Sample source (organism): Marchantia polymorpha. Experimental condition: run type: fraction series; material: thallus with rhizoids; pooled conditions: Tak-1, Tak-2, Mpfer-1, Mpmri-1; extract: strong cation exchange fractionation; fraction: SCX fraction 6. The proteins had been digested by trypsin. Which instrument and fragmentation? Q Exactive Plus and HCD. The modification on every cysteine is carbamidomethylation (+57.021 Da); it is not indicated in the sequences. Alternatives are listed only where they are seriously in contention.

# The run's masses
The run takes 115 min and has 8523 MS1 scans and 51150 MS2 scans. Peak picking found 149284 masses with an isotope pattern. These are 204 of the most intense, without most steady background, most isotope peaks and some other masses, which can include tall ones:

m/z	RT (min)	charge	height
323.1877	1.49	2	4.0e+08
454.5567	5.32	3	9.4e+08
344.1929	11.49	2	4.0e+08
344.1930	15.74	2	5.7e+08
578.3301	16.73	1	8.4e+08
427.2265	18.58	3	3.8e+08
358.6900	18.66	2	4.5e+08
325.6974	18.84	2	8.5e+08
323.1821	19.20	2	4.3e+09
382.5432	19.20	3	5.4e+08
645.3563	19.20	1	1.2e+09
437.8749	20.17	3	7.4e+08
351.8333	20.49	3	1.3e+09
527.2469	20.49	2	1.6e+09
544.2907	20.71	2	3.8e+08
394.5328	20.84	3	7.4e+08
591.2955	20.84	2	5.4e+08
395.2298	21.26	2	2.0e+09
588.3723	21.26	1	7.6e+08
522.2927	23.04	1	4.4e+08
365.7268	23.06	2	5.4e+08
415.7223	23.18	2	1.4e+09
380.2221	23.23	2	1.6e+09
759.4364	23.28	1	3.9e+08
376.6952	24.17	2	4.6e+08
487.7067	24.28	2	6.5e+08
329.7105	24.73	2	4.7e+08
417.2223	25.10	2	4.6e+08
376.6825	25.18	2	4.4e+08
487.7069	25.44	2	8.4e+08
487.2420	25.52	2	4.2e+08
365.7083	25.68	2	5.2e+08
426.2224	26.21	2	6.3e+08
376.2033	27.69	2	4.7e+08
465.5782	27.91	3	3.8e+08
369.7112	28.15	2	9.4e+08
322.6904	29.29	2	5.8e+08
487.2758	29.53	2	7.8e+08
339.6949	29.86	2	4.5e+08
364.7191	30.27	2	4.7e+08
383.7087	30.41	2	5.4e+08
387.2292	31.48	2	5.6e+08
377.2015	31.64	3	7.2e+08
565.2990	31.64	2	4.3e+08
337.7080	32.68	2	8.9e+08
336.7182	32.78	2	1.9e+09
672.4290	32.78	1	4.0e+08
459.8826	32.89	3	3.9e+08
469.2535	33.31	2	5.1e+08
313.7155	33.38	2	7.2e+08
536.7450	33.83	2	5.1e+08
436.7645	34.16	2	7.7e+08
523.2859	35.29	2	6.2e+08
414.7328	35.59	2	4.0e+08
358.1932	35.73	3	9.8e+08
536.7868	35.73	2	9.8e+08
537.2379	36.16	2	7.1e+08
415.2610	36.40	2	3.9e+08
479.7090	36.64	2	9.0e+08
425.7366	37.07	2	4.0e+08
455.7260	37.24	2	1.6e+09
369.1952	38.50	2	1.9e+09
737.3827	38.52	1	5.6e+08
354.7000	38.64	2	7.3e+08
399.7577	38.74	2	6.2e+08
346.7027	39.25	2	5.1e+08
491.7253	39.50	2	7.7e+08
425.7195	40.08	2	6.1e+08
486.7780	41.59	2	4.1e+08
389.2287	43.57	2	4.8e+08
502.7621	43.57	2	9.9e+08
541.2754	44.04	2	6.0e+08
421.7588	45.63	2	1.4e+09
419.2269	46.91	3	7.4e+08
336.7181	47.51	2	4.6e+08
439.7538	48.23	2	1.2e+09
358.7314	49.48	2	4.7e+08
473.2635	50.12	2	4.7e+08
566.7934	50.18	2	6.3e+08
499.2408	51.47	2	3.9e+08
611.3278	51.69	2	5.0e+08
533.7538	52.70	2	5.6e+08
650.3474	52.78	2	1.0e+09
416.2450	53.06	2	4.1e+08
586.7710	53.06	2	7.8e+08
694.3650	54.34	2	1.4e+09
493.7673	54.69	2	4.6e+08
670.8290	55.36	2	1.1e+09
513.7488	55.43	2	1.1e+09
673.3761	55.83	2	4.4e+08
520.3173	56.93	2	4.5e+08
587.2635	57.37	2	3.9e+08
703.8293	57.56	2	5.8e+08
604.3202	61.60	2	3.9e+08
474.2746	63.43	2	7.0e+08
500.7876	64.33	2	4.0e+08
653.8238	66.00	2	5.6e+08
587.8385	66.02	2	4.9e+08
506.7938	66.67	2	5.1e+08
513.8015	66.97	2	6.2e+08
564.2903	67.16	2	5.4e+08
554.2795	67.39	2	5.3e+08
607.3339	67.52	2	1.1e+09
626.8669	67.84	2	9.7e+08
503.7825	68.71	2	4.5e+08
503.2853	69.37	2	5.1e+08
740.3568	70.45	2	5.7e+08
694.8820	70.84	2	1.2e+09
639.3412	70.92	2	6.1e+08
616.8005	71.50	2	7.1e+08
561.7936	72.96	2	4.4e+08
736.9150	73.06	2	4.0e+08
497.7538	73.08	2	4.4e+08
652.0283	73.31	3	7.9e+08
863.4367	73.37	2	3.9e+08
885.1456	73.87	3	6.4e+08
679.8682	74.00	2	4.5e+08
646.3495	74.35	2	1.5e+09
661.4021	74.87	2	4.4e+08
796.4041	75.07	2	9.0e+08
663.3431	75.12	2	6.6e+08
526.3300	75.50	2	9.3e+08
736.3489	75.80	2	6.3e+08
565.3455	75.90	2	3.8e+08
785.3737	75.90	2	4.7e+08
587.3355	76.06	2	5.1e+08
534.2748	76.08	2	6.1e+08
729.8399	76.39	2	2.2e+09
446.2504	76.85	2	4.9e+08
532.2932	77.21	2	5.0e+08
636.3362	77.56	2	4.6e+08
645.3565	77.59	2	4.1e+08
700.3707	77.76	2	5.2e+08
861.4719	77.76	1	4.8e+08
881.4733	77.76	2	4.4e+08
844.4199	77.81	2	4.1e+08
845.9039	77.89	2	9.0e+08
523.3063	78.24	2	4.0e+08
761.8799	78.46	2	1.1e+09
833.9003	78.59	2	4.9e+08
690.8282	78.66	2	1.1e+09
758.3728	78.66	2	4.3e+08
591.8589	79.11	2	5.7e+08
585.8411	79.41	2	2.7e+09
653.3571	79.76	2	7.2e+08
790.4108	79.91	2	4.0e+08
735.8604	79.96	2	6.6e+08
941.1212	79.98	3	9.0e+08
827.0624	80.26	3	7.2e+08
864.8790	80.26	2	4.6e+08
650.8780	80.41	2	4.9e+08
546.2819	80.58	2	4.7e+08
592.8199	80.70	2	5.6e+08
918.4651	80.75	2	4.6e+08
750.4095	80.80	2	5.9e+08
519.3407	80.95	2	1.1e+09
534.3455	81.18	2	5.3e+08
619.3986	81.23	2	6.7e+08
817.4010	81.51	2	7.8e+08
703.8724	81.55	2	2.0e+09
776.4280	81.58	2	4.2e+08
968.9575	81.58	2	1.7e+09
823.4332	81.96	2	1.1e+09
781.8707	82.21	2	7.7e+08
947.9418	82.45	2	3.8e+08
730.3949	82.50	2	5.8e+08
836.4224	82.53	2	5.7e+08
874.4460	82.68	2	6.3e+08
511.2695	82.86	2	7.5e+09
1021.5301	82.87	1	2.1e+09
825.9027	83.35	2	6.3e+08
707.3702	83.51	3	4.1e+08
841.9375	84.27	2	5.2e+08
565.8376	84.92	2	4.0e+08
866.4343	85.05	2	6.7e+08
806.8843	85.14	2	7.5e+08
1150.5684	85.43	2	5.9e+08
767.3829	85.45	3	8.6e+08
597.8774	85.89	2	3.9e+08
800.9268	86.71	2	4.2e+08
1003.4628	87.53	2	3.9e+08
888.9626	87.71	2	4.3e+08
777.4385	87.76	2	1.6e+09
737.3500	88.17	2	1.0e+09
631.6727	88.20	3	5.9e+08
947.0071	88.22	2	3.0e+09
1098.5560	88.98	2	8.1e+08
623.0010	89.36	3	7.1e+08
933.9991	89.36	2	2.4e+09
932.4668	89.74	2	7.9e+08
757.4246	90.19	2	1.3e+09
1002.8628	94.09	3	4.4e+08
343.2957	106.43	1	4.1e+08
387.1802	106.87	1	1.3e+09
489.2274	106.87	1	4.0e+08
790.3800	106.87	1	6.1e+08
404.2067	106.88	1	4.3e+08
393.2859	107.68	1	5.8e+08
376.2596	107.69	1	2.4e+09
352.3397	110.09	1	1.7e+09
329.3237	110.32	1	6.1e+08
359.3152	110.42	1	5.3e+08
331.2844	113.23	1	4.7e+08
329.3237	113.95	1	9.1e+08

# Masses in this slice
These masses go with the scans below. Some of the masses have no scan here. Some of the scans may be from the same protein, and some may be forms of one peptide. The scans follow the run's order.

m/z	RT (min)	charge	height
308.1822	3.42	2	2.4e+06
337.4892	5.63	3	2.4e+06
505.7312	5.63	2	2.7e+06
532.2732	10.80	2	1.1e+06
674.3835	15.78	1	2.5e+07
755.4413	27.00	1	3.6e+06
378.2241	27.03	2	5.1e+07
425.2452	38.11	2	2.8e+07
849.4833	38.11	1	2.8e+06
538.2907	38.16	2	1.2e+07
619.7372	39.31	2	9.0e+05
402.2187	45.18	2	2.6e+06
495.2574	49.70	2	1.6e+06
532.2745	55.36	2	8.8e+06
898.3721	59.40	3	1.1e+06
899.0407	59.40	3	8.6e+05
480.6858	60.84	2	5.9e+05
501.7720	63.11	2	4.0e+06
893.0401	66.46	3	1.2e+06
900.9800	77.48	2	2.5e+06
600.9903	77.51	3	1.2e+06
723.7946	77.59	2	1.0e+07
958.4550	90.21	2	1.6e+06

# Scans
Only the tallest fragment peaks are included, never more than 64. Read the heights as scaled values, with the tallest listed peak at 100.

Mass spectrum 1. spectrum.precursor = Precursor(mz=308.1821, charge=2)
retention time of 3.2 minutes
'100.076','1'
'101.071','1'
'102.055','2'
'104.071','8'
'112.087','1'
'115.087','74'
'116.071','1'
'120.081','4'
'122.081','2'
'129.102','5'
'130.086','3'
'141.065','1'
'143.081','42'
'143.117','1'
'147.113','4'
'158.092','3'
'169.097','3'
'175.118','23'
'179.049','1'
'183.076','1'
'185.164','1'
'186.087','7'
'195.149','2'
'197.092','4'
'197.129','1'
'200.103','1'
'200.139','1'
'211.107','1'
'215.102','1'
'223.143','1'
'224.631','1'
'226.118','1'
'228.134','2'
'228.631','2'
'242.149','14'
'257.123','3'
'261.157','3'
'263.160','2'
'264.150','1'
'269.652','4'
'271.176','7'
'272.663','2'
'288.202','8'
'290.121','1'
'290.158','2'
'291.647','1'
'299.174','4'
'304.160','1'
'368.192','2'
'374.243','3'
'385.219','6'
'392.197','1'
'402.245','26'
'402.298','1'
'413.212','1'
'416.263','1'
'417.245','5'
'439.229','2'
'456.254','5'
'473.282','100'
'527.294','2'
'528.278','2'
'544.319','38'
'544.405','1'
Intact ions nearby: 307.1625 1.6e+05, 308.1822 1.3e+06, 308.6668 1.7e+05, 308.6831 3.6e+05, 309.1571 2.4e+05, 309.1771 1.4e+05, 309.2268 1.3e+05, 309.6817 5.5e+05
Peak identities:
  112.087 imm R-NH3
  115.087 a2
  143.081 b2
  158.092 y1-NH3
  175.118 y1
  200.103 internal AAG
  228.134 internal AGV
  228.631 y5-NH3++
  264.150 y6-NH3++
  272.663 y6++
  299.174 parent-H2O++
  385.219 y4-NH3
  402.245 y4
  456.254 y5-NH3
  473.282 y5
  527.294 y6-NH3
  544.319 y6
Proposed sequence: AAAAGVR
Confidence: 30%
Could also be: AAAGAVR (confidence 25%); something else (confidence 45%)
More than one peptide fits the precursor and some of the fragments.

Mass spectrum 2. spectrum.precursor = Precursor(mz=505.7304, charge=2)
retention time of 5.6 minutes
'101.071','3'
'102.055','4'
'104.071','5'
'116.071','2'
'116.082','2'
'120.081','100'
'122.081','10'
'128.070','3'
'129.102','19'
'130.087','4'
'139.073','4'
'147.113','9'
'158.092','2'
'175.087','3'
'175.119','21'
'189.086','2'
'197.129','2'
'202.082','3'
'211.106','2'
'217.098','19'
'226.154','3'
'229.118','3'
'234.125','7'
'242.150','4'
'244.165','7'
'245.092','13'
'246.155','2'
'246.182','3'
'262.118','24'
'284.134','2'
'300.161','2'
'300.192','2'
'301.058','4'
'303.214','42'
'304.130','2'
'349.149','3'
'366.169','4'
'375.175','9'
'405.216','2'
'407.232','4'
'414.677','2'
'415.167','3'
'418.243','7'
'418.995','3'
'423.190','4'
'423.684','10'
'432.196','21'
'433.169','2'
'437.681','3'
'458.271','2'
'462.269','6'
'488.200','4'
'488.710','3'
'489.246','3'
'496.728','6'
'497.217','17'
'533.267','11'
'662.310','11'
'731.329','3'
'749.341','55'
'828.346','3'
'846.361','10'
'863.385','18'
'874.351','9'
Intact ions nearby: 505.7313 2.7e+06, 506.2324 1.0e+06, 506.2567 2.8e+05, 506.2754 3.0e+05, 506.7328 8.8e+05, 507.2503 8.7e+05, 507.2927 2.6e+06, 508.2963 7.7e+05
Peak identities:
  102.055 imm E
  120.081 imm F
  158.092 y1-NH3
  175.119 y1
  202.082 internal NS
  234.125 a2
  245.092 b2-NH3
  262.118 b2
  303.214 y2
  349.149 b3
  366.169 y6-H2O++
  375.175 y6++
  418.243 y3
  423.190 y7-H2O++
  423.684 y7-NH3++
  432.196 y7++
  488.200 internal EDDK
  496.728 parent-H2O++
  497.217 parent-NH3++
  533.267 y4
  662.310 y5
  731.329 y6-H2O
  749.341 y6
  846.361 y7-NH3
  863.385 y7
Proposed sequence: FNSEDDKR
Confidence: 99%
From: UBA domain-containing protein (Mp_4g20960, A0AAF6BC59)

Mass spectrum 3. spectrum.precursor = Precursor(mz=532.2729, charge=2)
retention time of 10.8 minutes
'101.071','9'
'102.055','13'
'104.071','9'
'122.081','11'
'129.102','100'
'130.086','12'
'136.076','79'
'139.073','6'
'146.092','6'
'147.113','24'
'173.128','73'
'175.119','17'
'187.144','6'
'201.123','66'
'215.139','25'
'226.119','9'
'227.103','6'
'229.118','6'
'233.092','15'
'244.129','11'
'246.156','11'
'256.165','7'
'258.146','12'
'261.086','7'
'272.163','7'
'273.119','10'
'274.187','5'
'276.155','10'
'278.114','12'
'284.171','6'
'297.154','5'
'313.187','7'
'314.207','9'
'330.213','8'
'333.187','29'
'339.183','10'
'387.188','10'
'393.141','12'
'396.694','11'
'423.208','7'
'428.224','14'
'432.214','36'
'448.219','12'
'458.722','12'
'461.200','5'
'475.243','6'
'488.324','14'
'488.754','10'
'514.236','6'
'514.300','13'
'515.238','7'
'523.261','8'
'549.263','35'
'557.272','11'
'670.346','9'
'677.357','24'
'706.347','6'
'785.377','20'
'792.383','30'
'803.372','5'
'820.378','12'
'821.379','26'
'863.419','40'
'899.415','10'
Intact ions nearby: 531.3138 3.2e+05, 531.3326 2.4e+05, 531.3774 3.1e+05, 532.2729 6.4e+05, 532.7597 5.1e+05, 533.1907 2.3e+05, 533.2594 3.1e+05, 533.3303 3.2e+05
Peak identities:
  173.128 a2
  175.119 y1
  201.123 b2
  244.129 internal DK
  258.146 b5++
  272.163 b3
  333.187 y3
  339.183 y6++
  387.188 b4
  396.694 y7++
  423.208 y8-H2O++
  432.214 y8++
  448.219 y4
  488.754 y9++
  523.261 parent-H2O++
  549.263 y5
  677.357 y6
  792.383 y7
  863.419 y8
Proposed sequence: SLADKTDTGR
Confidence: 99%
From: Anion-transporting ATPase-like domain-containing protein (Mp_7g02840, A0AAF6BVI3)
Probably mixed in: YNDLEGSHK [z=2] - y1 147.113, b2 278.114, y2 284.171, b3 393.141, y4 428.224, y7 785.377, y8 899.415

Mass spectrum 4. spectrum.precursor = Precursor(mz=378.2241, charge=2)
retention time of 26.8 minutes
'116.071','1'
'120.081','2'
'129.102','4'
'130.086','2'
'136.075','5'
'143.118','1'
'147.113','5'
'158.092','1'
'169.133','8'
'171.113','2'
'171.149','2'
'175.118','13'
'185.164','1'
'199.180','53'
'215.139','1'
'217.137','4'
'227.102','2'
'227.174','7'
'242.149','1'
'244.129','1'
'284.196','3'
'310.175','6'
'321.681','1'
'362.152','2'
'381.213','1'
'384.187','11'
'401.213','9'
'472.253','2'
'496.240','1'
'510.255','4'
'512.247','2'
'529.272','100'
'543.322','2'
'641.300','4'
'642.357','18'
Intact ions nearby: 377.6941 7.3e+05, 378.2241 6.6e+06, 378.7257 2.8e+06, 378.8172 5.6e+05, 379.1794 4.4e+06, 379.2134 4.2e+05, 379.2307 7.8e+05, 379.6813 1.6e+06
Peak identities:
  143.118 internal IG-CO
  158.092 y1-NH3
  171.113 internal IG
  175.118 y1
  199.180 a2
  227.102 internal PE
  227.174 b2
  242.149 internal IGA
  284.196 b3
  321.681 y6++
  384.187 y3-NH3
  401.213 y3
  472.253 y4
  512.247 y5-NH3
  529.272 y5
  642.357 y6
Proposed sequence: IIGAPER
Confidence: 99%
From: Anion-transporting ATPase-like domain-containing protein (Mp_7g02840, A0AAF6BVI3)

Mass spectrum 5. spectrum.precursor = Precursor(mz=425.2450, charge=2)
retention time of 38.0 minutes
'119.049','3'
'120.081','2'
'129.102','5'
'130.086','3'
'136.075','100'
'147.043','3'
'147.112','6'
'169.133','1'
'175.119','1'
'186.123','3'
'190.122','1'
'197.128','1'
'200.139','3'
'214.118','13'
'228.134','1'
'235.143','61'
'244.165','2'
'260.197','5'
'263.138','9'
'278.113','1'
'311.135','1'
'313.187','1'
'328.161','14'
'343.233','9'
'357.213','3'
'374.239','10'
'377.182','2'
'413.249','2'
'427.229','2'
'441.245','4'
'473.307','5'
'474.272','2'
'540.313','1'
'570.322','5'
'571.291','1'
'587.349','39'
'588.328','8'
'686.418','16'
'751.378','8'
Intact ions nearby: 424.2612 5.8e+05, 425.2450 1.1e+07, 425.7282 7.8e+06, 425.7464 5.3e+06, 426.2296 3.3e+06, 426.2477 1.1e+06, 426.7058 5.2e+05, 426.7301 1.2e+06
Peak identities:
  129.102 y1-H2O
  130.086 y1-NH3
  136.075 imm Y
  147.112 y1
  186.123 internal VN-CO
  200.139 internal NI-CO
  214.118 internal VN
  228.134 internal NI
  235.143 a2
  260.197 y2
  263.138 b2
  313.187 internal VNV
  328.161 internal NVN
  357.213 y3-NH3
  374.239 y3
  377.182 b3
  427.229 internal VNVN
  441.245 internal NVNI
  473.307 y4
  570.322 y5-NH3
  587.349 y5
  686.418 y6
Proposed sequence: YVNVNIK
Confidence: 99%
From: High-affinity nitrate transporter (AXG93_4604s1050, A0A176W0C9)

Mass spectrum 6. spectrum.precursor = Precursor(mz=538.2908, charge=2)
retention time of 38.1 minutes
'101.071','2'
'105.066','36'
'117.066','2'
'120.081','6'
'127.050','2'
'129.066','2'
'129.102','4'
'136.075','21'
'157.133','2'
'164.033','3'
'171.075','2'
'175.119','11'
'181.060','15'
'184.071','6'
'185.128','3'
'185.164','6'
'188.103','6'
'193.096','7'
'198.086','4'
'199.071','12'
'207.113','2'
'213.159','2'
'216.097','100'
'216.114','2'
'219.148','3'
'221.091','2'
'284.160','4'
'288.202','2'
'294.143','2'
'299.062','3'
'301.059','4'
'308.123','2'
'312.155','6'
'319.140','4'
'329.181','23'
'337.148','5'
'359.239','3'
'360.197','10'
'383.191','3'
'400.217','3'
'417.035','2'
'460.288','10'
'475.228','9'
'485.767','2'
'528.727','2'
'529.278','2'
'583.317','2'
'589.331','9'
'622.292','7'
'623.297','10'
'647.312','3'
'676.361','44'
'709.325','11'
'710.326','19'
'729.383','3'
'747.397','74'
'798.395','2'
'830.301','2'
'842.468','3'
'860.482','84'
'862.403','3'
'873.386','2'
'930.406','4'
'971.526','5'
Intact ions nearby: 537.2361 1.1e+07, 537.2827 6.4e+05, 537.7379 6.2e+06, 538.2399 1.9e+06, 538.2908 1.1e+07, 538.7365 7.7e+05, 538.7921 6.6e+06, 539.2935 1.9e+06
Peak identities:
  101.071 imm Q
  157.133 internal LA-CO
  175.119 y1
  185.128 internal LA
  188.103 a2
  198.086 b2-H2O
  199.071 b2-NH3
  216.097 b2
  288.202 y2
  312.155 b3-NH3
  329.181 b3
  359.239 y3
  383.191 b4-NH3
  400.217 b4
  460.288 y4
  485.767 y9-H2O++
  589.331 y5
  676.361 y6
  729.383 y7-H2O
  747.397 y7
  842.468 y8-H2O
  860.482 y8
Proposed sequence: SQLASETALR
Confidence: 99%
From: Anion-transporting ATPase-like domain-containing protein (Mp_7g02840, A0AAF6BVI3)

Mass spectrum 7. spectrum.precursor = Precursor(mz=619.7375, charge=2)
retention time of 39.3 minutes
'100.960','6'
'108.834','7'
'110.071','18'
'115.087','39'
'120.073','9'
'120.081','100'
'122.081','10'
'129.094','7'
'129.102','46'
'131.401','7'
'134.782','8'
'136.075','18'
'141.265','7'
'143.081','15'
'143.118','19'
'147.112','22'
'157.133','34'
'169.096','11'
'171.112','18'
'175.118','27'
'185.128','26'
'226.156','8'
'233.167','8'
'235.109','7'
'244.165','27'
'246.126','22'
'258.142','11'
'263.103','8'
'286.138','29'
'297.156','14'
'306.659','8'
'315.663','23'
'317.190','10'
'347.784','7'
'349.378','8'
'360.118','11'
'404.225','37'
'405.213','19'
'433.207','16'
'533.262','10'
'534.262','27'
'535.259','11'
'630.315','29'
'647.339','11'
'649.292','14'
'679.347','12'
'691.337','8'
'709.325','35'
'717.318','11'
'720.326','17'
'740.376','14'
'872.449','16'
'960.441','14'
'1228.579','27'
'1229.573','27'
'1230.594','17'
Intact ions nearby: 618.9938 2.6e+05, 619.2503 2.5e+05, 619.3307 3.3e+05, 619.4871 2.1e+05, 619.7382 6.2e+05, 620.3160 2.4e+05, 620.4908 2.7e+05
Peak identities: none made
Proposed sequence: unknown

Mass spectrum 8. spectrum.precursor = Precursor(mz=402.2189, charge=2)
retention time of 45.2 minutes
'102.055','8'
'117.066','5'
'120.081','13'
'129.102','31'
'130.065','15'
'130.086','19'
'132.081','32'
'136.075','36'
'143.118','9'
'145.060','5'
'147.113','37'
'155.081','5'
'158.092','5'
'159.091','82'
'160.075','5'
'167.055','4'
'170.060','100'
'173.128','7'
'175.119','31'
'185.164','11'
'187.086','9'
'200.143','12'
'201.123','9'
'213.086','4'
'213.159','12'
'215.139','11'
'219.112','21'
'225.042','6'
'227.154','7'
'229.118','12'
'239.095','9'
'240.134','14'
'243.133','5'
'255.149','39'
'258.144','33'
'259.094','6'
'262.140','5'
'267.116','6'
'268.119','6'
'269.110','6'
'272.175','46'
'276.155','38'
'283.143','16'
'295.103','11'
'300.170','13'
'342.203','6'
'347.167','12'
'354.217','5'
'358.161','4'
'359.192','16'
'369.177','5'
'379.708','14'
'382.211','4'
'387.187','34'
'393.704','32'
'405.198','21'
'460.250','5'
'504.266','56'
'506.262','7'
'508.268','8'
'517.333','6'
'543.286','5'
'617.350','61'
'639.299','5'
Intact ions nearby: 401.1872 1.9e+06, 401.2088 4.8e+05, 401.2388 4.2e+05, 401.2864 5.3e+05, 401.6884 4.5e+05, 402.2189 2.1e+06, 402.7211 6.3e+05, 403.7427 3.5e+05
Peak identities: none made
Proposed sequence: no reliable match

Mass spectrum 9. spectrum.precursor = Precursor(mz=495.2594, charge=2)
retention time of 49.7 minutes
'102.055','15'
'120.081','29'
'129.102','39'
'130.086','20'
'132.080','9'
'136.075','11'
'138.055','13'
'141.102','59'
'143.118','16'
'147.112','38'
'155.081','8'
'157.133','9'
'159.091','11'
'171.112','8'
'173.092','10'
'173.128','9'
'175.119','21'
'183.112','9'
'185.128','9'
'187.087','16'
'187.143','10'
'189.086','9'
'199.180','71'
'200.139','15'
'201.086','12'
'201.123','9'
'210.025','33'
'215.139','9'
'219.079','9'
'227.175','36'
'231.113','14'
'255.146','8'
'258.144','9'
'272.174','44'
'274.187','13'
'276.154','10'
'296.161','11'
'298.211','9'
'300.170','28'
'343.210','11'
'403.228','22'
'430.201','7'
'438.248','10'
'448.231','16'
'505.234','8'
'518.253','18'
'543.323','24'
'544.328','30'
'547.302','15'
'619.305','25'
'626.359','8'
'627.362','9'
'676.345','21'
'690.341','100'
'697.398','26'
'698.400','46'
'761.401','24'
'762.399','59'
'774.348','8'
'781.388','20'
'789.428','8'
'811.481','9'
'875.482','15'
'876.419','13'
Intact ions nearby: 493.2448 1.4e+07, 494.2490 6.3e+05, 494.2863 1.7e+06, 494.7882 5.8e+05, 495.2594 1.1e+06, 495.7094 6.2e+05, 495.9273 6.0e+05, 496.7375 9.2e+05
Peak identities:
  102.055 a1
  173.092 a2
  175.119 y1
  201.086 b2
  296.161 b3-H2O
  448.231 y4
  547.302 y5
  676.345 y6
  789.428 y7
Proposed sequence: EAIEVAMAR
Confidence: 85%
Could also be: something else (confidence 15%)
From: Diphthine--ammonia ligase (Mp_5g04820, A0AAF6BF05)

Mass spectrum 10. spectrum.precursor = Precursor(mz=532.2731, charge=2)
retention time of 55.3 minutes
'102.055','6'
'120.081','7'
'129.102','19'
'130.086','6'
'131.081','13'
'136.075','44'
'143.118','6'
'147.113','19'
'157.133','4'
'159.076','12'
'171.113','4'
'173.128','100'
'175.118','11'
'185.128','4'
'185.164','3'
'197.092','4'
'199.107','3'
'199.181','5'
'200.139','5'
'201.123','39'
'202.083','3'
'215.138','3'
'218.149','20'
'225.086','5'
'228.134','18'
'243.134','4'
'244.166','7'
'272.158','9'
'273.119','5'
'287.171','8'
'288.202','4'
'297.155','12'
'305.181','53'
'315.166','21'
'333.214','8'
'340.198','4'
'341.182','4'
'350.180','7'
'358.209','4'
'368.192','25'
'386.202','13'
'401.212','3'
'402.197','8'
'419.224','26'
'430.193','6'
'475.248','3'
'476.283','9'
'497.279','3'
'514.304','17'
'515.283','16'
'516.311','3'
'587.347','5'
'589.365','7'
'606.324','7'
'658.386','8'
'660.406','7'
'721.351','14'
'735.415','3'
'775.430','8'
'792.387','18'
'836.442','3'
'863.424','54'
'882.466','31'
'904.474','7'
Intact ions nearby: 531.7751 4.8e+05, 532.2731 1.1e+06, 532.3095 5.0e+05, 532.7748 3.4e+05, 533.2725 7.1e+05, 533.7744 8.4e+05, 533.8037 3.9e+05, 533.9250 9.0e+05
Peak identities:
  129.102 y1-H2O
  130.086 y1-NH3
  147.113 y1
  173.128 a2
  201.123 b2
  244.166 a3
  272.158 b3
  333.214 y3
  606.324 y5
  721.351 y6
  792.387 y7
  863.424 y8
Proposed sequence: SLAADSWSVK
Confidence: 99%
From: Protein-lysine N-methyltransferase AXG93_2528s1660 (AXG93_2528s1660, A0A176WNS2)

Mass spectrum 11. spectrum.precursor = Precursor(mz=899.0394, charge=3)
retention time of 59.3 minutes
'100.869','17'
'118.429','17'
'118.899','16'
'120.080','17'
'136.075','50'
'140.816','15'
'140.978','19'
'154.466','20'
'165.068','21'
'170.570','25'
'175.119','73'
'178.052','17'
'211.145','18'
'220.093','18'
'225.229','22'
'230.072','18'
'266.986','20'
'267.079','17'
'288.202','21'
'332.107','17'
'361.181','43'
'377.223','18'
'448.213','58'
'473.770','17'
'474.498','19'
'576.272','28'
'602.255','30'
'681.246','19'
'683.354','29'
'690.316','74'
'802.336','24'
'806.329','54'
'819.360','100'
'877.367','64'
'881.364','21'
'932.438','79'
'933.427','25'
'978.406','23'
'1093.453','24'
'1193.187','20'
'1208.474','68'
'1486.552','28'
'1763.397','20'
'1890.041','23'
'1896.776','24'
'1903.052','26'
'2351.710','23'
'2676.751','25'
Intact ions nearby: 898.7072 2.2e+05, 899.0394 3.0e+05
Peak identities:
  120.080 imm F
  136.075 imm Y
  175.119 y1
  332.107 internal TDD
  361.181 y3
  448.213 y4
  576.272 y5
  602.255 b5
  690.316 y6
  802.336 y7-NH3
  806.329 b7
  819.360 y7
  877.367 b8
  932.438 y8
  1093.453 b10
  1208.474 b11
  1486.552 b13
Proposed sequence: RSNEDGFATDDYDM(ox)QLENQSGER selected as M+2
Confidence: 98%
From: UBA domain-containing protein (Mp_4g20960, A0AAF6BC59)

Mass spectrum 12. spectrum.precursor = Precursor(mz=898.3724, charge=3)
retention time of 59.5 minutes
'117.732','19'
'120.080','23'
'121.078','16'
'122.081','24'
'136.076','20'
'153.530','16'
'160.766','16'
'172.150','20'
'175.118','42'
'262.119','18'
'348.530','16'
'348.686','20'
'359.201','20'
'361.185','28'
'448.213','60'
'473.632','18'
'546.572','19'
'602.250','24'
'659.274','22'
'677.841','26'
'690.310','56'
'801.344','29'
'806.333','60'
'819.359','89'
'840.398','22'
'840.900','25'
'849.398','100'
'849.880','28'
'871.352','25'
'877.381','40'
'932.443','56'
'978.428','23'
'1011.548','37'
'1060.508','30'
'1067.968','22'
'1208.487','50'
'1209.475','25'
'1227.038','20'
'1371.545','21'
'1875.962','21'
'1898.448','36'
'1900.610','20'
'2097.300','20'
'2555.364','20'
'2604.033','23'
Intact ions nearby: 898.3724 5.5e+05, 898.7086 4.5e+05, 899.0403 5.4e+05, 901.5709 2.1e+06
Peak identities:
  120.080 imm F
  136.076 imm Y
  175.118 y1
  361.185 y3
  448.213 y4
  602.250 b5
  659.274 b6
  690.310 y6
  801.344 y7-H2O
  806.333 b7
  819.359 y7
  877.381 b8
  932.443 y8
  978.428 b9
  1060.508 y9
  1208.487 b11
  1371.545 b12
Proposed sequence: RSNEDGFATDDYDM(ox)QLENQSGER
Confidence: 99%
From: UBA domain-containing protein (Mp_4g20960, A0AAF6BC59)

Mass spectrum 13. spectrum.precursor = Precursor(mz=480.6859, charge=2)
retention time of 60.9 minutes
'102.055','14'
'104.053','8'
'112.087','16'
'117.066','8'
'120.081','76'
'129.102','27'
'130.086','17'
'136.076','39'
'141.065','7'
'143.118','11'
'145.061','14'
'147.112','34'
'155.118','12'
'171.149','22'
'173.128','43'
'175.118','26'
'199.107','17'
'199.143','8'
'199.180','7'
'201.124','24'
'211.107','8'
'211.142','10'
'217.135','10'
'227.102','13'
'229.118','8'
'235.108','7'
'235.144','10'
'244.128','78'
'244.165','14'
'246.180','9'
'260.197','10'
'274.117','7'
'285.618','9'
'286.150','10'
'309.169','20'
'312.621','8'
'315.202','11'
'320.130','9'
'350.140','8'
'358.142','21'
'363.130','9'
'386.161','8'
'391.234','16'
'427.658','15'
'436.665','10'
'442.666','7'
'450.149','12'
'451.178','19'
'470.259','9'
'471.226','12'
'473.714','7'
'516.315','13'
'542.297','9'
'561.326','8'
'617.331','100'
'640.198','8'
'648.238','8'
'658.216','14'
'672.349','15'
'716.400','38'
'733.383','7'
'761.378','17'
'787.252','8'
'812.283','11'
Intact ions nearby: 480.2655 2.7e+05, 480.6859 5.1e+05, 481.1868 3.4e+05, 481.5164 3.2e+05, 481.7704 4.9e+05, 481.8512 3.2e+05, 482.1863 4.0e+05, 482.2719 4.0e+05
Peak identities: none made
Proposed sequence: no peptide assigned

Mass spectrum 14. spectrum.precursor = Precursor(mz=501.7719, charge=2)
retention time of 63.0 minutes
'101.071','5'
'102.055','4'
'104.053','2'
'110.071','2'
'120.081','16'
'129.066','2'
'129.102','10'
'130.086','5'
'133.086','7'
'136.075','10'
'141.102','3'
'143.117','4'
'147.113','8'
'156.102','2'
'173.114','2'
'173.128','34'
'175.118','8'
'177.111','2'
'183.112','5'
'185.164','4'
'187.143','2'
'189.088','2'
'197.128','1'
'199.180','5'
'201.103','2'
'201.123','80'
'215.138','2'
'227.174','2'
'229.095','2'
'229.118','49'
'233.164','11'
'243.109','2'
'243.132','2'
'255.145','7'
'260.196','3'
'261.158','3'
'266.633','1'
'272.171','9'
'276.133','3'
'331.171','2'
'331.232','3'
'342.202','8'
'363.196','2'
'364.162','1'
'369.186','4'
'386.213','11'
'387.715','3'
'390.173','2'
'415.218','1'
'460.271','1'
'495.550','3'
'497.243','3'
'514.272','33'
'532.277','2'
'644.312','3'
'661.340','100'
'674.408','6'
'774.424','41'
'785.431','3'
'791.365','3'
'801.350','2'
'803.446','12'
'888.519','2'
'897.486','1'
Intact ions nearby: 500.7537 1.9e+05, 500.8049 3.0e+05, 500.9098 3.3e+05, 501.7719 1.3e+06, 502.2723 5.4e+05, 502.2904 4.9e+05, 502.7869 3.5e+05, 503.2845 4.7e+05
Peak identities:
  101.071 imm Q
  120.081 imm F
  175.118 y1
  199.180 internal LI-CO
  201.123 a2
  227.174 internal LI
  229.118 b2
  233.164 internal IF-CO
  243.109 internal QN
  255.145 y2-NH3
  261.158 internal IF
  272.171 y2
  276.133 internal FQ
  331.171 y5++
  342.202 b3
  369.186 y3-NH3
  386.213 y3
  387.715 y6++
  390.173 internal FQN
  497.243 y4-NH3
  514.272 y4
  644.312 y5-NH3
  661.340 y5
  774.424 y6
Proposed sequence: DLIFQNPR
Confidence: 99%
From: Serine aminopeptidase S33 domain-containing protein (AXG93_961s1340, A0A176VTJ5)

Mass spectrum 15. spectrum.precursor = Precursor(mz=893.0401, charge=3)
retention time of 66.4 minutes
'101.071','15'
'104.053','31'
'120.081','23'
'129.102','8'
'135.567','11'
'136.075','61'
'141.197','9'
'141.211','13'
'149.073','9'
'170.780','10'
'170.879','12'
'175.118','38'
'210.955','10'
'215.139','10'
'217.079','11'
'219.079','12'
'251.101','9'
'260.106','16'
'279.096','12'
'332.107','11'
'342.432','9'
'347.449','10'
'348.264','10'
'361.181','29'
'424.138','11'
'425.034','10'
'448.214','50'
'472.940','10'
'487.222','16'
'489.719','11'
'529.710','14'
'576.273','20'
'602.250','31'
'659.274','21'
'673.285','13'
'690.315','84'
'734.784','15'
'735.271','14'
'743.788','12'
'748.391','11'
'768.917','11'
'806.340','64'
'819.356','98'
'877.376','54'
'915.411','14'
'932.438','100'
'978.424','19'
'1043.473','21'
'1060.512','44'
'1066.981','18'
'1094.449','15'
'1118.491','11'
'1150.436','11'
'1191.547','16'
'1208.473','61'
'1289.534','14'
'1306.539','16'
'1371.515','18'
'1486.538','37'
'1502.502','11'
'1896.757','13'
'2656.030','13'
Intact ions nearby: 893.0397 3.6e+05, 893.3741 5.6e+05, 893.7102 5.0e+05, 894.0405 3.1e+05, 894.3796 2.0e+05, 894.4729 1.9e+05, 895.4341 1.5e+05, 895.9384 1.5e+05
Relative to scan 12, this peptide measures about 16.00 Da lighter. The peaks in common include that scan's b9, b11, y1, y3, y4, y6, y7 and y8.
Peak identities:
  101.071 imm Q
  104.053 imm M
  120.081 imm F
  136.075 imm Y
  175.118 y1
  217.079 internal TD
  251.101 internal DY-CO
  260.106 internal MQ
  279.096 internal DY
  332.107 internal TDD
  361.181 y3
  448.214 y4
  487.222 b4
  489.719 b9++
  576.273 y5
  602.250 b5
  659.274 b6
  673.285 y6-NH3
  690.315 y6
  734.784 b13-H2O++
  735.271 b13-NH3++
  743.788 b13++
  806.340 b7
  819.356 y7
  877.376 b8
  915.411 y8-NH3
  932.438 y8
  978.424 b9
  1043.473 y9-NH3
  1191.547 y10
  1208.473 b11
  1289.534 y11-NH3
Proposed sequence: RSNEDGFATDDYDMQLENQSGER
Confidence: 99%
From: UBA domain-containing protein (Mp_4g20960, A0AAF6BC59)

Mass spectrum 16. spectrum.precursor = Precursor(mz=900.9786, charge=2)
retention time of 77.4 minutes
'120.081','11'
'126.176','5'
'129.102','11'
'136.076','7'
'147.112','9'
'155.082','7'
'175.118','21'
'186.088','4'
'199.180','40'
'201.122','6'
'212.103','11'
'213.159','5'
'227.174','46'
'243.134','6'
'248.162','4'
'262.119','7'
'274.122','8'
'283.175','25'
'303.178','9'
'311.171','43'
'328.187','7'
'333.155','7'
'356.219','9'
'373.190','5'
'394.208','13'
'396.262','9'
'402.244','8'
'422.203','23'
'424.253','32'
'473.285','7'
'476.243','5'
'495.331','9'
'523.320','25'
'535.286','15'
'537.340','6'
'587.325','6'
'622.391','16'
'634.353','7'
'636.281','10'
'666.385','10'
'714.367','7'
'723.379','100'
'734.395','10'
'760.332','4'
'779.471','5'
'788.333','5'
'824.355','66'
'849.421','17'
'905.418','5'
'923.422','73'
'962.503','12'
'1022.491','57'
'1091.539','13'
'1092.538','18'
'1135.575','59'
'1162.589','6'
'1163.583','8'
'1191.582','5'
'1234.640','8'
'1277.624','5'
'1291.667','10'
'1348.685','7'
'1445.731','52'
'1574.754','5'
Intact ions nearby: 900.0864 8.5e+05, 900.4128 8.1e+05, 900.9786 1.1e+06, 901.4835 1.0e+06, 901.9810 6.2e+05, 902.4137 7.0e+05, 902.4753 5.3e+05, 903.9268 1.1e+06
Peak identities:
  129.102 y1-H2O
  147.112 y1
  155.082 internal PG
  199.180 a2
  201.122 internal VT
  212.103 internal PGG
  213.159 internal VL
  227.174 b2
  243.134 internal LE
  248.162 y2
  311.171 internal PGGV
  356.219 b3
  424.253 internal PGGVL
  476.243 y4
  523.320 internal PGGVLV
  636.281 y5
  666.385 b7
  714.367 y14-H2O++
  723.379 y14++
  779.471 b8
  824.355 y7
  905.418 y8-H2O
  923.422 y8
  1022.491 y9
  1135.575 y10
  1234.640 y11
  1291.667 y12
  1348.685 y13
  1445.731 y14
  1574.754 y15
Proposed sequence: LLEPGGVLVVTSCNNTK
Confidence: 99%
From: Protein-lysine N-methyltransferase AXG93_2528s1660 (AXG93_2528s1660, A0A176WNS2)

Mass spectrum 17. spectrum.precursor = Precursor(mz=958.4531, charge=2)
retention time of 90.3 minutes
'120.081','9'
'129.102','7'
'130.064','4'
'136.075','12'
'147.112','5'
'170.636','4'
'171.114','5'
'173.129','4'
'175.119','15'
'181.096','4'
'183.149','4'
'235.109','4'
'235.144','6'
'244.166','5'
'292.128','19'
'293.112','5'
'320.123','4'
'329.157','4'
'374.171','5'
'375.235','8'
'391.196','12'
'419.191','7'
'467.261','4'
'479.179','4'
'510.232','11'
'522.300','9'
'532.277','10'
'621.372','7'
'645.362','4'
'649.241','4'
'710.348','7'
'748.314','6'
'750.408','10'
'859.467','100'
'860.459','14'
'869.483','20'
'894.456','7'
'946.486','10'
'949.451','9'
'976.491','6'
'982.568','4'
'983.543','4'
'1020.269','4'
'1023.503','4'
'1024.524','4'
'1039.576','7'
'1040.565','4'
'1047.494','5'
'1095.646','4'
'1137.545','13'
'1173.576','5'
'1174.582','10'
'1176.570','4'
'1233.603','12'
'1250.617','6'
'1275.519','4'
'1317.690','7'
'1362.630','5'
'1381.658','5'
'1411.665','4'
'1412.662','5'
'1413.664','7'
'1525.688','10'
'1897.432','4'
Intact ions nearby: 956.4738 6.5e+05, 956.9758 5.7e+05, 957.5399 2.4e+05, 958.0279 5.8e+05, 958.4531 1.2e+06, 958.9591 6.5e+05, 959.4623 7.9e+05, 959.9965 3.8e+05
Peak identities:
  136.075 imm Y
  171.114 b2
  175.119 y1
  510.232 y4
  710.348 y6
  894.456 y8
  949.451 parent-NH3++
  1023.503 y9
  1137.545 y10
  1233.603 y11-NH3
  1250.617 y11
  1381.658 y12
Proposed sequence: AVDM(ox)TMLNELASIGYDR selected as M+1
Confidence: 85%
Could also be: AVDMTM(ox)LNELASIGYDR selected as M+1 (confidence 15%)
These differ only in where the modification sits.
From: a variant or close relative of UBA domain-containing protein (Mp_4g20960, A0AAF6BC59)

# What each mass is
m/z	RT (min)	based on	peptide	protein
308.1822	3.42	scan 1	AAAAGVR (only a guess)	-
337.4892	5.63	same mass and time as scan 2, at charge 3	FNSEDDKR	UBA domain-containing protein (A0AAF6BC59)
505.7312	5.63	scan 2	FNSEDDKR	UBA domain-containing protein (A0AAF6BC59)
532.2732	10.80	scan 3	SLADKTDTGR	Anion-transporting ATPase-like domain-containing protein (A0AAF6BVI3)
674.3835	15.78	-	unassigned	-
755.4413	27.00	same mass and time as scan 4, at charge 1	IIGAPER	Anion-transporting ATPase-like domain-containing protein (A0AAF6BVI3)
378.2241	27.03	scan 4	IIGAPER	Anion-transporting ATPase-like domain-containing protein (A0AAF6BVI3)
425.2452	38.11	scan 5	YVNVNIK	High-affinity nitrate transporter (A0A176W0C9)
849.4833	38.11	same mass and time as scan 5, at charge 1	YVNVNIK	High-affinity nitrate transporter (A0A176W0C9)
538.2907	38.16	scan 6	SQLASETALR	Anion-transporting ATPase-like domain-containing protein (A0AAF6BVI3)
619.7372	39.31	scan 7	unassigned	-
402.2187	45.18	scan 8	unassigned	-
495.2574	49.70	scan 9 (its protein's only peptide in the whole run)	EAIEVAMAR	Diphthine--ammonia ligase (A0AAF6BF05) (rests on one peptide)
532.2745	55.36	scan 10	SLAADSWSVK	Protein-lysine N-methyltransferase AXG93_2528s1660 (A0A176WNS2)
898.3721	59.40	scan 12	RSNEDGFATDDYDM(ox)QLENQSGER	UBA domain-containing protein (A0AAF6BC59)
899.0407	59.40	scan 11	RSNEDGFATDDYDM(ox)QLENQSGER selected as M+2	UBA domain-containing protein (A0AAF6BC59)
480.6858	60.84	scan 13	unassigned	-
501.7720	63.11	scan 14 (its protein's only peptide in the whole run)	DLIFQNPR	Serine aminopeptidase S33 domain-containing protein (A0A176VTJ5) (rests on one peptide)
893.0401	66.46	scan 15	RSNEDGFATDDYDMQLENQSGER	UBA domain-containing protein (A0AAF6BC59)
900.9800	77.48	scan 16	LLEPGGVLVVTSCNNTK	Protein-lysine N-methyltransferase AXG93_2528s1660 (A0A176WNS2)
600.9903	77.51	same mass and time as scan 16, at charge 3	LLEPGGVLVVTSCNNTK	Protein-lysine N-methyltransferase AXG93_2528s1660 (A0A176WNS2)
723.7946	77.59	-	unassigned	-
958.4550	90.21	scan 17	AVDM(ox)TMLNELASIGYDR selected as M+1 (site uncertain)	a variant or close relative of UBA domain-containing protein (A0AAF6BC59)

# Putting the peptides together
- Scans 2, 11, 12, 15 and 17: 3 peptides of UBA domain-containing protein (Mp_4g20960, A0AAF6BC59) or of its close relatives.
- Scans 3, 4 and 6: 3 peptides of Anion-transporting ATPase-like domain-containing protein (Mp_7g02840, A0AAF6BVI3). These scans cover residues 192-198, 208-217 and 274-283 of its 432 residues.
- Scans 10 and 16: 2 peptides of Protein-lysine N-methyltransferase AXG93_2528s1660 (AXG93_2528s1660, A0A176WNS2). These scans cover residues 33-42 and 264-280 of its 374 residues.